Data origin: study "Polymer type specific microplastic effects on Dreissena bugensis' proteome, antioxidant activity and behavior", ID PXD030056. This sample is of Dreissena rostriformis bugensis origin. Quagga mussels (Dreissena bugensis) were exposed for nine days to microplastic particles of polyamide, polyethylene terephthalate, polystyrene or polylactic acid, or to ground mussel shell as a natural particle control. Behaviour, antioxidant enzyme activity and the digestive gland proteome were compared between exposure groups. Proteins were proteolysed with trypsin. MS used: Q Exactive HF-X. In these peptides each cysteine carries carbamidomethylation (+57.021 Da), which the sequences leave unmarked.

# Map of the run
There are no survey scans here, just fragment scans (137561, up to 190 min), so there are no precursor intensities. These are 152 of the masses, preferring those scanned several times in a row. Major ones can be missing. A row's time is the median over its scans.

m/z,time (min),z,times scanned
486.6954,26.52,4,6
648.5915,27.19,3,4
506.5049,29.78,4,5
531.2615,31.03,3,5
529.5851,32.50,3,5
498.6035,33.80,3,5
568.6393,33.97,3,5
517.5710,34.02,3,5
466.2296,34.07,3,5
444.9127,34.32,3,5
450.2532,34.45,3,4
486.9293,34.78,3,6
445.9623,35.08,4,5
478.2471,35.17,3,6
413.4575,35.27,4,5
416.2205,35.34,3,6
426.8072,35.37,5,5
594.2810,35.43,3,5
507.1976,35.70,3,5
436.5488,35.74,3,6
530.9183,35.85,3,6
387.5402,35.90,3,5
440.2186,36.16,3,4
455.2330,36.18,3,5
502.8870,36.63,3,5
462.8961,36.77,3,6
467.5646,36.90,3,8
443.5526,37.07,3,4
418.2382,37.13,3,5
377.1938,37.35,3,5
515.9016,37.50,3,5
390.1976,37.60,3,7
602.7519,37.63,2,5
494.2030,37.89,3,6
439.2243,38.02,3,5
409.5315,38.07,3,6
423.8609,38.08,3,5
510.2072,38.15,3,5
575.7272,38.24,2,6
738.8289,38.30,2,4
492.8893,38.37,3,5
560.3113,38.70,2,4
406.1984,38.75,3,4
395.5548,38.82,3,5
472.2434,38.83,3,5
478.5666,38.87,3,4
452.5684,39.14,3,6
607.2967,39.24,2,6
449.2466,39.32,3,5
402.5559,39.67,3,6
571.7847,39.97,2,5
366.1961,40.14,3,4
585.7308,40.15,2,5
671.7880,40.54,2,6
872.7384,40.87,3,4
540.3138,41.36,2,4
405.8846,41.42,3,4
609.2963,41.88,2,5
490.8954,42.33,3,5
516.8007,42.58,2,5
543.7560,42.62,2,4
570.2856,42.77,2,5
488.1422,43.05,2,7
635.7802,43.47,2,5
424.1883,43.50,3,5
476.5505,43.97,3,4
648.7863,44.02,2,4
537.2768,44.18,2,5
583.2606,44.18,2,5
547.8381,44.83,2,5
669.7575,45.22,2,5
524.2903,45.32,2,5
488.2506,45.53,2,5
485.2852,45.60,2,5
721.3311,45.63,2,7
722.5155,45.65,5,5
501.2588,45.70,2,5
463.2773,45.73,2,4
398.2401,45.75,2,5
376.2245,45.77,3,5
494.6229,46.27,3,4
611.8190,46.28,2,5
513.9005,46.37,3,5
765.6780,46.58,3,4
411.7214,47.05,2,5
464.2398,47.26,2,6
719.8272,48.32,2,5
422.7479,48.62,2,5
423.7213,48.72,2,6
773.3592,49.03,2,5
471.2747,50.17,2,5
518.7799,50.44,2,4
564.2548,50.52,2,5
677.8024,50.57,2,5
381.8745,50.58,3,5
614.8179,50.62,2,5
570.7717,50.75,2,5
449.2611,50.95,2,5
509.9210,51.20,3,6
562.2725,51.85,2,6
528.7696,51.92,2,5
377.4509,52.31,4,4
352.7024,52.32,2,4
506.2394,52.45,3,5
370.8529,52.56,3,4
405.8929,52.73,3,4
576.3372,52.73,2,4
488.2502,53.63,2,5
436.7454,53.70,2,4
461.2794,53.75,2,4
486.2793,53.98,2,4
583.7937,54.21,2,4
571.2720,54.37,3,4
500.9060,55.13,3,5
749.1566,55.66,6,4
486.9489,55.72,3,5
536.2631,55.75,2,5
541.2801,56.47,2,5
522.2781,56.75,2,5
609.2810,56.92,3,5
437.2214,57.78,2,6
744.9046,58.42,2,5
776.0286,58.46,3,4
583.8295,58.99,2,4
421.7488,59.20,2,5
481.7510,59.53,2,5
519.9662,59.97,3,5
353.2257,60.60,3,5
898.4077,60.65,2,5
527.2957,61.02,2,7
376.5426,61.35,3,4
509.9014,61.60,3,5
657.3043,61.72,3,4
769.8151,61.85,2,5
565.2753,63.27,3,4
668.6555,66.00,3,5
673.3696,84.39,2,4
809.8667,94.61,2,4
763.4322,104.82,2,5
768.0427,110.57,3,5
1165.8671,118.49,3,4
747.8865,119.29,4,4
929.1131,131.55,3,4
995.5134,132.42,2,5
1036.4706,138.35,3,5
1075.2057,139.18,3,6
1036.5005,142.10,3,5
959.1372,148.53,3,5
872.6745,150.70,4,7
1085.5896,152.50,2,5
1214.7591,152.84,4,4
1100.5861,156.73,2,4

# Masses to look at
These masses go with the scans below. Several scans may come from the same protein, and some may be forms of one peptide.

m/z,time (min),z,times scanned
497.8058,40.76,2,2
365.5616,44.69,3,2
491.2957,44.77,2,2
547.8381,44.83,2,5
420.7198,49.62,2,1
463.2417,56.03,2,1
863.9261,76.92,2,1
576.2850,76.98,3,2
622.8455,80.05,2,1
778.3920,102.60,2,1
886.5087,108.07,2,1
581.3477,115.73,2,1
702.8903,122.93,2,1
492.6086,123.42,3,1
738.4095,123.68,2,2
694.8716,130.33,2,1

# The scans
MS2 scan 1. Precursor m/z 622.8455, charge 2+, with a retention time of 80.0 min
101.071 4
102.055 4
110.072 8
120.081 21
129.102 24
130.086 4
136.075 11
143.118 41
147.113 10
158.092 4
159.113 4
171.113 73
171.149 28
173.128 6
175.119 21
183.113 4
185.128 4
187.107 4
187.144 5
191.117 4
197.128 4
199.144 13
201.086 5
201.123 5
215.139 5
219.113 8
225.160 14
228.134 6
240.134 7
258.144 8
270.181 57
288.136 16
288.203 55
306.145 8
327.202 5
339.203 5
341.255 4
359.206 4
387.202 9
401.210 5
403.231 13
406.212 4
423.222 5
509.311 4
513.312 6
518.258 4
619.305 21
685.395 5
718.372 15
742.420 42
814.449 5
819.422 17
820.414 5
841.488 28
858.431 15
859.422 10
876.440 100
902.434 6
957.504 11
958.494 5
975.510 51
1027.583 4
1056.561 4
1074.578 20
Labelled peaks:
  175.119 y1
  288.203 y2
  403.231 y3
  518.258 y4
  619.305 y5
  718.372 y6
  819.422 y7
  876.440 y8
  975.510 y9
  1074.578 y10
  171.113 b2
  270.181 b3
  158.092 y1-NH3
  401.210 y7-H2O++
  858.431 y8-H2O
  859.422 y8-NH3
  1056.561 y10-H2O
  509.311 b6-H2O
  143.118 a2
  171.149 int. VV-CO
  173.128 int. TV-CO
  183.113 int. TV-H2O
  199.144 int. VV
  201.123 int. TV
  240.134 int. VGT-H2O
  258.144 int. VGT
Leading candidate: AVVVGTVTDDLR (prob. 0.99)
From: Large ribosomal subunit protein uL15/eL18 domain-containing protein (DPMN_035853, A0A9D4MBF6, Dreissena polymorpha)

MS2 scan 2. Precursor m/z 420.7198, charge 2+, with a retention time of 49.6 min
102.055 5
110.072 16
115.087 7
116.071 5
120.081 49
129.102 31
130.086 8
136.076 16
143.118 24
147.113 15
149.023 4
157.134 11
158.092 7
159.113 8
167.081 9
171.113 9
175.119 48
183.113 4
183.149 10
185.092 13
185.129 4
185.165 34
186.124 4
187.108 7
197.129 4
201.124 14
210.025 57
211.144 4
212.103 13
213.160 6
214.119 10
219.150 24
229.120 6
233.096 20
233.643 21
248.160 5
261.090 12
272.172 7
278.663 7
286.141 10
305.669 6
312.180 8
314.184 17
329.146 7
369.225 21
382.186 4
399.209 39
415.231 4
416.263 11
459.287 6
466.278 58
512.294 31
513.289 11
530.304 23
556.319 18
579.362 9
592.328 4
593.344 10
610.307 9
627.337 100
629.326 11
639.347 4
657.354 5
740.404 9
Labelled peaks:
  175.119 y1
  312.180 y2
  399.209 y3
  512.294 y4
  740.404 y6
  214.119 b2
  329.146 b3
  158.092 y1-NH3
  382.186 y3-NH3
  186.124 a2
  110.072 imm H
Leading candidate: [Carbamyl]-GIDISHR (prob. 0.85); alternatively something else (prob. 0.15)
From: Large ribosomal subunit protein uL15/eL18 domain-containing protein (DPMN_035853, A0A9D4MBF6, Dreissena polymorpha)

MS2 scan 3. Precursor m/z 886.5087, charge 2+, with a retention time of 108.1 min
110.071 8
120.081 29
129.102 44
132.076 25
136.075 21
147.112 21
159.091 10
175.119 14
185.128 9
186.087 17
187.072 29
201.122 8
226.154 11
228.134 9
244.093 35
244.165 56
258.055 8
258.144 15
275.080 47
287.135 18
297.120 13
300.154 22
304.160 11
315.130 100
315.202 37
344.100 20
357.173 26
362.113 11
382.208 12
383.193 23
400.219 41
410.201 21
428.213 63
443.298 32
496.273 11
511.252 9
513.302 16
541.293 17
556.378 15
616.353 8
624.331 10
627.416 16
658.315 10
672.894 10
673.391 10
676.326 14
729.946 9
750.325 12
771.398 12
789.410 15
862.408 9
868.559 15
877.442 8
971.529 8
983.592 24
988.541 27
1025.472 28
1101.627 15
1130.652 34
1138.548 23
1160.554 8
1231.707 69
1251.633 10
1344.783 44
Labelled peaks:
  147.112 y1
  244.165 y2
  315.202 y3
  443.298 y4
  556.378 y5
  627.416 y6
  868.559 y8
  983.592 y9
  1130.652 y10
  1231.707 y11
  616.353 y11++
  1344.783 y12
  672.894 y12++
  186.087 b3
  315.130 b4
  428.213 b5
  541.293 b6
  789.410 b8
  129.102 y1-H2O
  226.154 y2-H2O
  297.120 b4-H2O
  410.201 b5-H2O
  624.331 b7-H2O
  771.398 b8-H2O
  287.135 a4
  400.219 a5
  513.302 a6
  185.128 int. LA
  187.072 int. GE
  244.093 int. DQ
  300.154 int. GEI
  357.173 int. DQL
  120.081 imm F
  673.391 y12++ M+1
Leading candidate: AGGEILTFDQLALKAPK (prob. 0.90)
From: Large ribosomal subunit protein uL15/eL18 domain-containing protein (DPMN_035853, A0A9D4MBF6, Dreissena polymorpha)

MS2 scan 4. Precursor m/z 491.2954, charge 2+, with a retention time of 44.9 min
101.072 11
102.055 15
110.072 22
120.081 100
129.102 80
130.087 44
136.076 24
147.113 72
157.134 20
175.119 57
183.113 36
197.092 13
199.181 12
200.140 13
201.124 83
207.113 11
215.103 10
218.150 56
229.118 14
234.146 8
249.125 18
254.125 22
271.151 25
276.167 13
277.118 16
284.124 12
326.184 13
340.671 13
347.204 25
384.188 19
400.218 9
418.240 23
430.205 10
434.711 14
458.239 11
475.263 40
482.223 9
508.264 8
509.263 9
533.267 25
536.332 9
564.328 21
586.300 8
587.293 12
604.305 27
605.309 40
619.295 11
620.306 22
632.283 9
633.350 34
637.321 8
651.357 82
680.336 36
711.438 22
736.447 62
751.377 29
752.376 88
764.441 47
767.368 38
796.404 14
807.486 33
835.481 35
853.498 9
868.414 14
Labelled peaks:
  147.113 y1
  218.150 y2
  711.438 y7
  271.151 b2
  564.328 b5
  651.357 b6
  326.184 b6++
  764.441 b7
  835.481 b8
  418.240 b8++
  129.102 y1-H2O
  130.087 y1-NH3
  200.140 y2-H2O
  201.124 y2-NH3
  254.125 b2-NH3
  633.350 b6-H2O
  536.332 a5
  736.447 a7
  807.486 a8
Leading candidate: NRPPVSIAK (prob. 0.98)
From: Large ribosomal subunit protein uL15/eL18 domain-containing protein (DPMN_035853, A0A9D4MBF6, Dreissena polymorpha)

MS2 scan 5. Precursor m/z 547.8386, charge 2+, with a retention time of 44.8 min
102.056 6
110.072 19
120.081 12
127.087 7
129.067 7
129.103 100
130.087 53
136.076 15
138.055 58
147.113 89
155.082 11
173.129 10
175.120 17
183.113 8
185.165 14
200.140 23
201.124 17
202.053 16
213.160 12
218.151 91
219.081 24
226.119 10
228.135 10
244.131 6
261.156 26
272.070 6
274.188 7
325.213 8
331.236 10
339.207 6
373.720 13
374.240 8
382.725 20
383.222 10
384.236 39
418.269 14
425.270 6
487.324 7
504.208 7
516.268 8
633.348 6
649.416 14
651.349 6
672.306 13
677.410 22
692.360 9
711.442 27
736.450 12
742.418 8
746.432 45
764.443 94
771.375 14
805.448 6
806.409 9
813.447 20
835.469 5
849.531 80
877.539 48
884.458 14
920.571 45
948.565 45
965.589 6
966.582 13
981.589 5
Against scan 4, this peptide measures about 113.09 Da heavier. Recurring here: that scan's y1, y2 and y7. Moved by the same mass, divided by the ion's charge: scan 4's b2 to 384.236 (b3 here), b5 to 677.410 (b6 here), b6 to 764.443 (b7 here), b6++ to 382.725 (b7++ here), b8 to 948.565 (b9 here).
Labelled peaks:
  147.113 y1
  218.151 y2
  331.236 y3
  418.269 y4
  711.442 y7
  981.589 y9
  228.135 b2
  384.236 b3
  677.410 b6
  339.207 b6++
  764.443 b7
  382.725 b7++
  948.565 b9
  129.103 y1-H2O
  130.087 y1-NH3
  201.124 y2-NH3
  849.531 y8-H2O
  425.270 y8-H2O++
  746.432 b7-H2O
  373.720 b7-H2O++
  200.140 a2
  649.416 a6
  736.450 a7
  920.571 a9
Leading candidate: INRPPVSIAK (prob. 0.99)
From: Large ribosomal subunit protein uL15/eL18 domain-containing protein (DPMN_035853, A0A9D4MBF6, Dreissena polymorpha)

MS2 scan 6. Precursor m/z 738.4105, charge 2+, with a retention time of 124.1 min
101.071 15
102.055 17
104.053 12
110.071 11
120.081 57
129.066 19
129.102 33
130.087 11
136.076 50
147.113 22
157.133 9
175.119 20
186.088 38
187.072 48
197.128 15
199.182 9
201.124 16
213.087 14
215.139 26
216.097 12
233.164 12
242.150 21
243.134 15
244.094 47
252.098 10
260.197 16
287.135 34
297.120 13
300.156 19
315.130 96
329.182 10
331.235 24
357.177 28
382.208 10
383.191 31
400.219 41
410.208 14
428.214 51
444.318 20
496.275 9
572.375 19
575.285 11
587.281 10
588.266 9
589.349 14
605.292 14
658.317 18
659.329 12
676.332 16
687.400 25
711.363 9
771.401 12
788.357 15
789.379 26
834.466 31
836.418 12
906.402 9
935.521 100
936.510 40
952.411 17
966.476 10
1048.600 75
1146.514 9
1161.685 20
Against scan 3, this peptide measures about 296.20 Da lighter. The peaks in common include that scan's b3, b4, b5 and y1. Moved by the same mass: scan 3's y8 to 572.375 (y5 here), y9 to 687.400 (y6 here), y10 to 834.466 (y7 here), y11 to 935.521 (y8 here), y12 to 1048.600 (y9 here).
Labelled peaks:
  147.113 y1
  260.197 y2
  331.235 y3
  444.318 y4
  572.375 y5
  687.400 y6
  834.466 y7
  935.521 y8
  1048.600 y9
  1161.685 y10
  129.066 b2
  186.088 b3
  315.130 b4
  428.214 b5
  129.102 y1-H2O
  130.087 y1-NH3
  297.120 b4-H2O
  410.208 b5-H2O
  771.401 b8-H2O
  101.071 a2
  287.135 a4
  400.219 a5
  187.072 int. GE
  197.128 int. LT-H2O
  215.139 int. LT
  216.097 int. DQ-CO
  242.150 int. QL
  243.134 int. EI
  244.094 int. DQ
  300.156 int. GEI
  357.177 int. DQL
  102.055 imm E
  120.081 imm F
Leading candidate: AGGEILTFDQLALK (prob. 0.99)
From: Large ribosomal subunit protein uL15/eL18 domain-containing protein (DPMN_035853, A0A9D4MBF6, Dreissena polymorpha)

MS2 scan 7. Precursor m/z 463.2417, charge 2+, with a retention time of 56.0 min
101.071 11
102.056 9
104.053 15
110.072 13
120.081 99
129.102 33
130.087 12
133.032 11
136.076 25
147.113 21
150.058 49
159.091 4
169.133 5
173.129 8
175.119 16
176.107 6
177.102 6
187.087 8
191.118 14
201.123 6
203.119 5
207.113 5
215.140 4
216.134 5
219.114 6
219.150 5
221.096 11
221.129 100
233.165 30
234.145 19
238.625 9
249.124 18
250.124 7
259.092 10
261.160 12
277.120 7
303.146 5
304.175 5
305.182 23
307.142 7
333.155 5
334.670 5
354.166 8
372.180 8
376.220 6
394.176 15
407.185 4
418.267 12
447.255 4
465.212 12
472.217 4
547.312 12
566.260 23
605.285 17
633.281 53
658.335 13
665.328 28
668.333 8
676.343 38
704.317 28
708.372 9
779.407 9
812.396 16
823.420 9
Labelled peaks:
  147.113 y1
  234.145 y2
  305.182 y3
  418.267 y4
  547.312 y5
  823.420 y7
  249.124 b2
  129.102 y1-H2O
  130.087 y1-NH3
  216.134 y2-H2O
  201.123 y4-NH3++
  658.335 y6-H2O
  221.129 a2
  354.166 int. EEL-H2O
  372.180 int. EEL
  102.056 imm E
  120.081 imm F
Leading candidate: TFEELASK picked at isotope +1 (prob. 0.99)
From: peptidylprolyl isomerase (DPMN_157167, A0A9D4EGV2, Dreissena polymorpha)

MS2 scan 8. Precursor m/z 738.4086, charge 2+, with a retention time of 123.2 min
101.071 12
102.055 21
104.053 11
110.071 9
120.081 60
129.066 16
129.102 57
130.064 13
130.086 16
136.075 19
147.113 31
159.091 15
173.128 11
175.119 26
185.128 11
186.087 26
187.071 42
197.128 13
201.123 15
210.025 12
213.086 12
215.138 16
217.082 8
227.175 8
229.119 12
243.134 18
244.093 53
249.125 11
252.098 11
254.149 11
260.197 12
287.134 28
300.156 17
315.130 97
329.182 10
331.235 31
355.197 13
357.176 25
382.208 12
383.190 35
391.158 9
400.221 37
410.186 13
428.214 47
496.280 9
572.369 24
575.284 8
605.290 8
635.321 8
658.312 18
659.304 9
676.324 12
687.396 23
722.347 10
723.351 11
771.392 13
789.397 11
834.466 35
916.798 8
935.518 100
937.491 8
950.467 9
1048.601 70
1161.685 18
Same precursor as scan 6. Shared peaks include that scan's y2, y3, y5, y6, y7, y8, y9 and y10.
Labelled peaks:
  147.113 y1
  260.197 y2
  331.235 y3
  572.369 y5
  687.396 y6
  834.466 y7
  935.518 y8
  1048.601 y9
  1161.685 y10
  129.066 b2
  186.087 b3
  315.130 b4
  428.214 b5
  129.102 y1-H2O
  130.086 y1-NH3
  101.071 a2
  287.134 a4
  400.221 a5
  185.128 int. LA
  187.071 int. GE
  197.128 int. LT-H2O
  215.138 int. LT
  227.175 int. IL
  243.134 int. EI
  244.093 int. DQ
  249.125 int. TF
  300.156 int. GEI
  357.176 int. DQL
  391.158 int. FDQ
  102.055 imm E
  120.081 imm F
Leading candidate: AGGEILTFDQLALK (prob. 0.99)
From: Large ribosomal subunit protein uL15/eL18 domain-containing protein (DPMN_035853, A0A9D4MBF6, Dreissena polymorpha)

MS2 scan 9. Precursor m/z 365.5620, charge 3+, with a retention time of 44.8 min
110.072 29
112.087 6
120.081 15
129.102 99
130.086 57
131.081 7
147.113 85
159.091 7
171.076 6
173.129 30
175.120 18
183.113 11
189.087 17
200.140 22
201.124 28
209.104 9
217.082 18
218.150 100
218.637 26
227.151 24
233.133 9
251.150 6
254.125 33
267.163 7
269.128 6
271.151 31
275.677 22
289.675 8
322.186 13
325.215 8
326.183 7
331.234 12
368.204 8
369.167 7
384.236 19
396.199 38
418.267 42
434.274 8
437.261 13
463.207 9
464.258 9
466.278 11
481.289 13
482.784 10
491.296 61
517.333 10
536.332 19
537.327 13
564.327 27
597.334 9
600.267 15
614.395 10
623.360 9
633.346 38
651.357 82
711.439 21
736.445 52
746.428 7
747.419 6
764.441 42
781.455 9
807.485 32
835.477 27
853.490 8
Same neutral mass as scan 5, in a different charge state and at about the same time. The peaks in common include that scan's b3, b7, y1, y2, y3, y4 and y7.
Labelled peaks:
  147.113 y1
  218.150 y2
  331.234 y3
  418.267 y4
  517.333 y5
  711.439 y7
  434.274 y8++
  491.296 y9++
  384.236 b3
  481.289 b4
  289.675 b5++
  764.441 b7
  129.102 y1-H2O
  130.086 y1-NH3
  201.124 y2-NH3
  482.784 y9-NH3++
  464.258 b4-NH3
  746.428 b7-H2O
  747.419 b7-NH3
  200.140 a2
  736.445 a7
  368.204 int. NRP
  112.087 imm R-NH3
Leading candidate: INRPPVSIAK (prob. 0.99)
From: Large ribosomal subunit protein uL15/eL18 domain-containing protein (DPMN_035853, A0A9D4MBF6, Dreissena polymorpha)

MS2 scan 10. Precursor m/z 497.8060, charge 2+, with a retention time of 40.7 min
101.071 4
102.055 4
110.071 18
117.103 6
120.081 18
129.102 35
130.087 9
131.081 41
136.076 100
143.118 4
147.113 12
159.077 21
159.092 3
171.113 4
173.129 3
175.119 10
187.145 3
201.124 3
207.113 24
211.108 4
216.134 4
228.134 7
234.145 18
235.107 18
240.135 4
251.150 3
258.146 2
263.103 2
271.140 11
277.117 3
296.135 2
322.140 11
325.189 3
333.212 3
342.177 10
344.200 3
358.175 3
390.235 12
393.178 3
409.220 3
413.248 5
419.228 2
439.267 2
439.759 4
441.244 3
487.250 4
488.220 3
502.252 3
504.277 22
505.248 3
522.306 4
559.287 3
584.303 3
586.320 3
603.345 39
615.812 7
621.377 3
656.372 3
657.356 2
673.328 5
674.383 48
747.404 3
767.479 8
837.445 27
Labelled peaks:
  147.113 y1
  767.479 y7
  228.134 b2
  129.102 y1-H2O
  130.087 y1-NH3
  439.267 y8-H2O++
  439.759 y8-NH3++
  211.108 b2-NH3
  505.248 b5-H2O
  101.071 imm Q
  110.071 imm H
Leading candidate: VQASHLLVK (prob. 0.40); alternatively something else (prob. 0.60)
From: peptidylprolyl isomerase (DPMN_157167, A0A9D4EGV2, Dreissena polymorpha), if the peptide is right

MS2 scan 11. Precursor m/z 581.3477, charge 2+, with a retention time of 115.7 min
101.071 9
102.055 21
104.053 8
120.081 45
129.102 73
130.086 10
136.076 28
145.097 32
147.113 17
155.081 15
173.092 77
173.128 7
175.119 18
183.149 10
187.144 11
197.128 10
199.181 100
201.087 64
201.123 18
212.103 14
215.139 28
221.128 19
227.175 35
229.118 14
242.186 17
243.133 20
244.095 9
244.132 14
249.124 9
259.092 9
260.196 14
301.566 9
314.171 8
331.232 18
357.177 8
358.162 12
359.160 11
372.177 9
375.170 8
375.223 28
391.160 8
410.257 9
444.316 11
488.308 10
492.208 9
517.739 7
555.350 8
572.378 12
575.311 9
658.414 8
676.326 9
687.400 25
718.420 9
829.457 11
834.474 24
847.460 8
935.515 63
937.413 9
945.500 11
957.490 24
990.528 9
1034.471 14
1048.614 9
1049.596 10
Compared with scan 8, the neutral mass is about 314.12 Da lighter. The peaks in common include scan 8's y1, y2, y3, y5, y6, y7, y8 and y9.
Labelled peaks:
  147.113 y1
  260.196 y2
  331.232 y3
  444.316 y4
  572.378 y5
  687.400 y6
  834.474 y7
  935.515 y8
  1048.614 y9
  227.175 b2
  129.102 y1-H2O
  130.086 y1-NH3
  242.186 y2-H2O
  555.350 y5-NH3
  199.181 a2
  357.177 int. DQL
  391.160 int. FDQ
  492.208 int. TFDQ
  101.071 imm Q
  120.081 imm F
Leading candidate: ILTFDQLALK (prob. 0.99)
From: Large ribosomal subunit protein uL15/eL18 domain-containing protein (DPMN_035853, A0A9D4MBF6, Dreissena polymorpha)

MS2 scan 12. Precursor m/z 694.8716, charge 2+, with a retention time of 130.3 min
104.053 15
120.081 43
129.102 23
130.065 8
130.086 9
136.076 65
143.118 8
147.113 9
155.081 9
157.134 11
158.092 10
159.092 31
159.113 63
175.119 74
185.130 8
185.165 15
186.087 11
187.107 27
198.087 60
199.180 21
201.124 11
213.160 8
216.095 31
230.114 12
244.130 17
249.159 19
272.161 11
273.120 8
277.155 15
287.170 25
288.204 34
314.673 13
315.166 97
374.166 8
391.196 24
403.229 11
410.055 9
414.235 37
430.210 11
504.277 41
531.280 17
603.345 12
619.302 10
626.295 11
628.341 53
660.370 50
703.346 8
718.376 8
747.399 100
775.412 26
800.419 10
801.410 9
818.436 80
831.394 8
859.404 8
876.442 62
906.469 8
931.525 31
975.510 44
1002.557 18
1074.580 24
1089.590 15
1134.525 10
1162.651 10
Compared with scan 1, this peptide measures about 144.05 Da heavier. Shared peaks include scan 1's y1, y2, y3, y5, y6, y8, y9 and y10. Shifted by that mass: that scan's b2 to 315.166 (b3 here), b3 to 414.235 (b4 here).
Labelled peaks:
  175.119 y1
  288.204 y2
  403.229 y3
  619.302 y5
  718.376 y6
  876.442 y8
  975.510 y9
  1074.580 y10
  216.095 b2
  315.166 b3
  414.235 b4
  158.092 y1-NH3
  801.410 y7-H2O
  430.210 y8-NH3++
  198.087 b2-H2O
  287.170 a3
Leading candidate: [Carbamyl]-TAVVVGTVTDDLR (prob. 0.90)
From: Large ribosomal subunit protein uL15/eL18 domain-containing protein (DPMN_035853, A0A9D4MBF6, Dreissena polymorpha)

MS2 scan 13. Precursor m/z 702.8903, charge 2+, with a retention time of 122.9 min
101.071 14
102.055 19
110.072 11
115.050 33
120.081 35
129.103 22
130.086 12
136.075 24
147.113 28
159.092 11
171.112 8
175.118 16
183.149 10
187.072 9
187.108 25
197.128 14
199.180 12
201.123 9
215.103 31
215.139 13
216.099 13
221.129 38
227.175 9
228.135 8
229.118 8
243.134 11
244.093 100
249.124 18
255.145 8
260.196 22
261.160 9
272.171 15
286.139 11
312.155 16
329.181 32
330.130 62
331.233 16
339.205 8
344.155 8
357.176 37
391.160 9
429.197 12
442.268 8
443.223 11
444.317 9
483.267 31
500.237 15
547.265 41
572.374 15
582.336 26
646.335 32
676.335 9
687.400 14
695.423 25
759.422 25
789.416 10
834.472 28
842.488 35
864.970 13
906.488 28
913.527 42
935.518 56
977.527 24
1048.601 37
Against scan 8, the neutral mass is about 71.04 Da lighter. The peaks in common include scan 8's y1, y2, y3, y5, y6, y7, y8 and y9. Shifted by that mass: scan 8's b3 to 115.050 (b2 here), b4 to 244.093 (b3 here), b5 to 357.176 (b4 here).
Labelled peaks:
  147.113 y1
  260.196 y2
  331.233 y3
  444.317 y4
  572.374 y5
  687.400 y6
  834.472 y7
  935.518 y8
  1048.601 y9
  115.050 b2
  244.093 b3
  357.176 b4
  129.103 y1-H2O
  130.086 y1-NH3
  216.099 a3
  329.181 a4
  391.160 int. FDQ
  101.071 imm Q
  102.055 imm E
  120.081 imm F
Leading candidate: GGEILTFDQLALK (prob. 0.99)
From: Large ribosomal subunit protein uL15/eL18 domain-containing protein (DPMN_035853, A0A9D4MBF6, Dreissena polymorpha)

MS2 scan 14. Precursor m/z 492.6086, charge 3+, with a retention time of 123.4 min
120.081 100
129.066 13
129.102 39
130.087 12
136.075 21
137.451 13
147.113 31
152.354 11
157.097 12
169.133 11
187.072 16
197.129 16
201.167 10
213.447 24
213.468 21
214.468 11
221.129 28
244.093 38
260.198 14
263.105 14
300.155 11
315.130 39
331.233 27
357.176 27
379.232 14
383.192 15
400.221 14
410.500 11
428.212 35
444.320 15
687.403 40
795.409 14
The same neutral mass as scan 8, in a different charge state and at about the same time. The peaks in common include scan 8's b2, b4, b5, y1, y2, y3 and y6.
Labelled peaks:
  147.113 y1
  260.198 y2
  331.233 y3
  444.320 y4
  687.403 y6
  129.066 b2
  315.130 b4
  428.212 b5
  129.102 y1-H2O
  130.087 y1-NH3
  400.221 a5
  187.072 int. GE
  244.093 int. DQ
  263.105 int. FD
  300.155 int. GEI
  357.176 int. DQL
  120.081 imm F
Leading candidate: AGGEILTFDQLALK (prob. 0.99)
From: Large ribosomal subunit protein uL15/eL18 domain-containing protein (DPMN_035853, A0A9D4MBF6, Dreissena polymorpha)

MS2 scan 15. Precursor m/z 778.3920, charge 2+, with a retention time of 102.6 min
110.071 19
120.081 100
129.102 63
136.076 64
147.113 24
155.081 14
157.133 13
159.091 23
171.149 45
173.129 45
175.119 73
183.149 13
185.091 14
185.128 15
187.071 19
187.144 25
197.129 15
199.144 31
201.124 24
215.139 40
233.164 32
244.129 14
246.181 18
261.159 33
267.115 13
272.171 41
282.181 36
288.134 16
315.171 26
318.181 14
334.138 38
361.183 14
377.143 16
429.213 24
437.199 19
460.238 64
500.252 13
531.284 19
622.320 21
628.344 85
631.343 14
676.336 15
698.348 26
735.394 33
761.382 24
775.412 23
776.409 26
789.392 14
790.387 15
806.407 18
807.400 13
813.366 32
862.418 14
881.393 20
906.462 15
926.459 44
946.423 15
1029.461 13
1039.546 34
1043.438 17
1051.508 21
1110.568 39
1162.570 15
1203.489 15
Labelled peaks: no ion series assigned
Leading candidate: no reliable match

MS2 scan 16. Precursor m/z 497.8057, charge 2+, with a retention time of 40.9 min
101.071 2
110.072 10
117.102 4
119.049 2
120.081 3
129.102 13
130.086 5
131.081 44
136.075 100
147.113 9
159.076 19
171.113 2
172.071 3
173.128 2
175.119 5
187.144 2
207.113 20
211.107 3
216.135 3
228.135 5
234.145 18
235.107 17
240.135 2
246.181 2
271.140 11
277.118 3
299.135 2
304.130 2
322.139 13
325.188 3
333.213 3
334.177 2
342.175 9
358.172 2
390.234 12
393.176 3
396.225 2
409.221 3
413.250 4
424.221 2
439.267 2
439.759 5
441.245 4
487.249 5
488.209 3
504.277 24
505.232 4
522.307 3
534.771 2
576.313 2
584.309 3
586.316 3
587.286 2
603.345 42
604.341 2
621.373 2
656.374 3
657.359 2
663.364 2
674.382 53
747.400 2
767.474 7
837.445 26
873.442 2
Labelled peaks:
  147.113 y1
  246.181 y2
  767.474 y7
  228.135 b2
  129.102 y1-H2O
  130.086 y1-NH3
  439.267 y8-H2O++
  439.759 y8-NH3++
  211.107 b2-NH3
  101.071 imm Q
  110.072 imm H
Leading candidate: VQASHLLVK (prob. 0.90)
From: peptidylprolyl isomerase (DPMN_157167, A0A9D4EGV2, Dreissena polymorpha)

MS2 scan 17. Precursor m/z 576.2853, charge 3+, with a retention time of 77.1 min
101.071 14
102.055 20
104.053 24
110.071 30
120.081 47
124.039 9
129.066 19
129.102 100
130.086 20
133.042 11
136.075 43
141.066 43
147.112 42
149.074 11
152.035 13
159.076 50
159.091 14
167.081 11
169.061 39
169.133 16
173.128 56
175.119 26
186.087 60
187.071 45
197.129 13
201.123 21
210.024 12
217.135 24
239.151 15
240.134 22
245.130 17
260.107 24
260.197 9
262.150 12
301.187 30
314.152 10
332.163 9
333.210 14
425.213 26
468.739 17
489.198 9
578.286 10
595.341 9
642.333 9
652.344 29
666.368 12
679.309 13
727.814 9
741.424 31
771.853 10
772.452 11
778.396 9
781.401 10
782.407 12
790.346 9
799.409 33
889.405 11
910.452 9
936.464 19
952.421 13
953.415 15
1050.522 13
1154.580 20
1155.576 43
Labelled peaks:
  147.112 y1
  260.197 y2
  595.341 y5
  781.401 y7
  910.452 y8
  1154.580 y10
  186.087 b2
  129.102 y1-H2O
  130.086 y1-NH3
  169.061 b2-NH3
  489.198 int. PFED
  101.071 imm Q
  102.055 imm E
  104.053 imm M
  120.081 imm F
  136.075 imm Y
Leading candidate: GQMQKPFEDATYALK (prob. 0.99)
From: peptidylprolyl isomerase (DPMN_157167, A0A9D4EGV2, Dreissena polymorpha)

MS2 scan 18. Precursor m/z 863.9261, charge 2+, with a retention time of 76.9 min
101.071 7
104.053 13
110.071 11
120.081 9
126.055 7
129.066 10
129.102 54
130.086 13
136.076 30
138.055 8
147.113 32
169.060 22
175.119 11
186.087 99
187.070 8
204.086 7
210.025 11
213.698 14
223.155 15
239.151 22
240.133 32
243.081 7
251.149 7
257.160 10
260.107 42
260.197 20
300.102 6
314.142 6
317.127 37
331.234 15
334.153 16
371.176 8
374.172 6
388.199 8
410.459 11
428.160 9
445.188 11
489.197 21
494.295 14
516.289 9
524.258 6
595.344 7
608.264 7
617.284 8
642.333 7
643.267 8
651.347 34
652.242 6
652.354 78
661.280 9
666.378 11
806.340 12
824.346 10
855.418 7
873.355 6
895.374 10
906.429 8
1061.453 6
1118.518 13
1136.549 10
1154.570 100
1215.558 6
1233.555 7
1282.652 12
The same neutral mass as scan 17, in a different charge state and at about the same time. Shared peaks include scan 17's b2, y1, y2, y5 and y10.
Labelled peaks:
  147.113 y1
  260.197 y2
  331.234 y3
  494.295 y4
  595.344 y5
  666.378 y6
  1154.570 y10
  1282.652 y11
  186.087 b2
  317.127 b3
  445.188 b4
  1233.555 b11
  617.284 b11++
  129.102 y1-H2O
  130.086 y1-NH3
  1136.549 y10-H2O
  169.060 b2-NH3
  300.102 b3-NH3
  428.160 b4-NH3
  1215.558 b11-H2O
  855.418 p-NH3++
  187.070 int. DA
  257.160 int. QK
  260.107 int. QM
  374.172 int. PFE
  388.199 int. MQK
  489.197 int. PFED
  661.280 int. PFEDAT
  101.071 imm Q
  104.053 imm M
  120.081 imm F
  136.076 imm Y
Leading candidate: GQMQKPFEDATYALK (prob. 0.99)
From: peptidylprolyl isomerase (DPMN_157167, A0A9D4EGV2, Dreissena polymorpha)

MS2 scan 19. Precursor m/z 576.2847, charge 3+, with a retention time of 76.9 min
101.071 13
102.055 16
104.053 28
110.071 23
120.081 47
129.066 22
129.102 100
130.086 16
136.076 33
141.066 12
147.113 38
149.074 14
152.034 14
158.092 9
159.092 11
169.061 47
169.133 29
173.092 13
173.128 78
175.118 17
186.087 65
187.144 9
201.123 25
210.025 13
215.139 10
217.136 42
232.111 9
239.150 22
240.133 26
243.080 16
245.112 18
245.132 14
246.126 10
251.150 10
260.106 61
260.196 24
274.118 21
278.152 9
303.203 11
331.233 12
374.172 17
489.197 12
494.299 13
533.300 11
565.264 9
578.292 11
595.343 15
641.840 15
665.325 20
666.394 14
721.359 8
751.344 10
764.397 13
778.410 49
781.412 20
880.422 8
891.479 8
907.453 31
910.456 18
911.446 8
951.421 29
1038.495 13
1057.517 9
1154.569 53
Same precursor as scan 17 and at about the same time. Recurring here: that scan's b2, y1, y2, y5, y7, y8 and y10.
Labelled peaks:
  147.113 y1
  260.196 y2
  331.233 y3
  494.299 y4
  595.343 y5
  666.394 y6
  781.412 y7
  910.456 y8
  1057.517 y9
  1154.569 y10
  641.840 y11++
  186.087 b2
  129.102 y1-H2O
  130.086 y1-NH3
  764.397 y7-NH3
  169.061 b2-NH3
  158.092 a2
  374.172 int. PFE
  489.197 int. PFED
  101.071 imm Q
  102.055 imm E
  104.053 imm M
  120.081 imm F
  136.076 imm Y
Leading candidate: GQMQKPFEDATYALK (prob. 0.99)
From: peptidylprolyl isomerase (DPMN_157167, A0A9D4EGV2, Dreissena polymorpha)

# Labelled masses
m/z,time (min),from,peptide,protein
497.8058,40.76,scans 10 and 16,VQASHLLVK,peptidylprolyl isomerase (A0A9D4EGV2)
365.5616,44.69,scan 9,INRPPVSIAK,Large ribosomal subunit protein uL15/eL18 domain-containing protein (A0A9D4MBF6)
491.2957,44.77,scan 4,NRPPVSIAK,Large ribosomal subunit protein uL15/eL18 domain-containing protein (A0A9D4MBF6)
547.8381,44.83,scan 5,INRPPVSIAK,Large ribosomal subunit protein uL15/eL18 domain-containing protein (A0A9D4MBF6)
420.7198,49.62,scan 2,[Carbamyl]-GIDISHR,Large ribosomal subunit protein uL15/eL18 domain-containing protein (A0A9D4MBF6)
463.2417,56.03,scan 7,TFEELASK picked at isotope +1,peptidylprolyl isomerase (A0A9D4EGV2)
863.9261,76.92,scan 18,GQMQKPFEDATYALK,peptidylprolyl isomerase (A0A9D4EGV2)
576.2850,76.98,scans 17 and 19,GQMQKPFEDATYALK,peptidylprolyl isomerase (A0A9D4EGV2)
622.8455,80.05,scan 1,AVVVGTVTDDLR,Large ribosomal subunit protein uL15/eL18 domain-containing protein (A0A9D4MBF6)
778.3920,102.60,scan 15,no label,-
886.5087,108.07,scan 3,AGGEILTFDQLALKAPK,Large ribosomal subunit protein uL15/eL18 domain-containing protein (A0A9D4MBF6)
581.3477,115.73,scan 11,ILTFDQLALK,Large ribosomal subunit protein uL15/eL18 domain-containing protein (A0A9D4MBF6)
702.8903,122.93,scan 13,GGEILTFDQLALK,Large ribosomal subunit protein uL15/eL18 domain-containing protein (A0A9D4MBF6)
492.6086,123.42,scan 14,AGGEILTFDQLALK,Large ribosomal subunit protein uL15/eL18 domain-containing protein (A0A9D4MBF6)
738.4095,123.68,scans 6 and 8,AGGEILTFDQLALK,Large ribosomal subunit protein uL15/eL18 domain-containing protein (A0A9D4MBF6)
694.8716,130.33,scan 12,[Carbamyl]-TAVVVGTVTDDLR,Large ribosomal subunit protein uL15/eL18 domain-containing protein (A0A9D4MBF6)

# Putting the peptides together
- Scans 1, 2, 3, 4, 5, 6, 8, 9, 11, 12, 13 and 14: 9 peptides of Large ribosomal subunit protein uL15/eL18 domain-containing protein (DPMN_035853, A0A9D4MBF6, Dreissena polymorpha). These scans cover residues 2-8, 56-65, 79-91 and 116-132 of its 188 residues.
- Scans 7, 16, 17, 18 and 19: 3 peptides of peptidylprolyl isomerase (DPMN_157167, A0A9D4EGV2, Dreissena polymorpha). These scans cover residues 319-327, 366-373 and 392-406 of its 427 residues. Scan 10 may belong here too.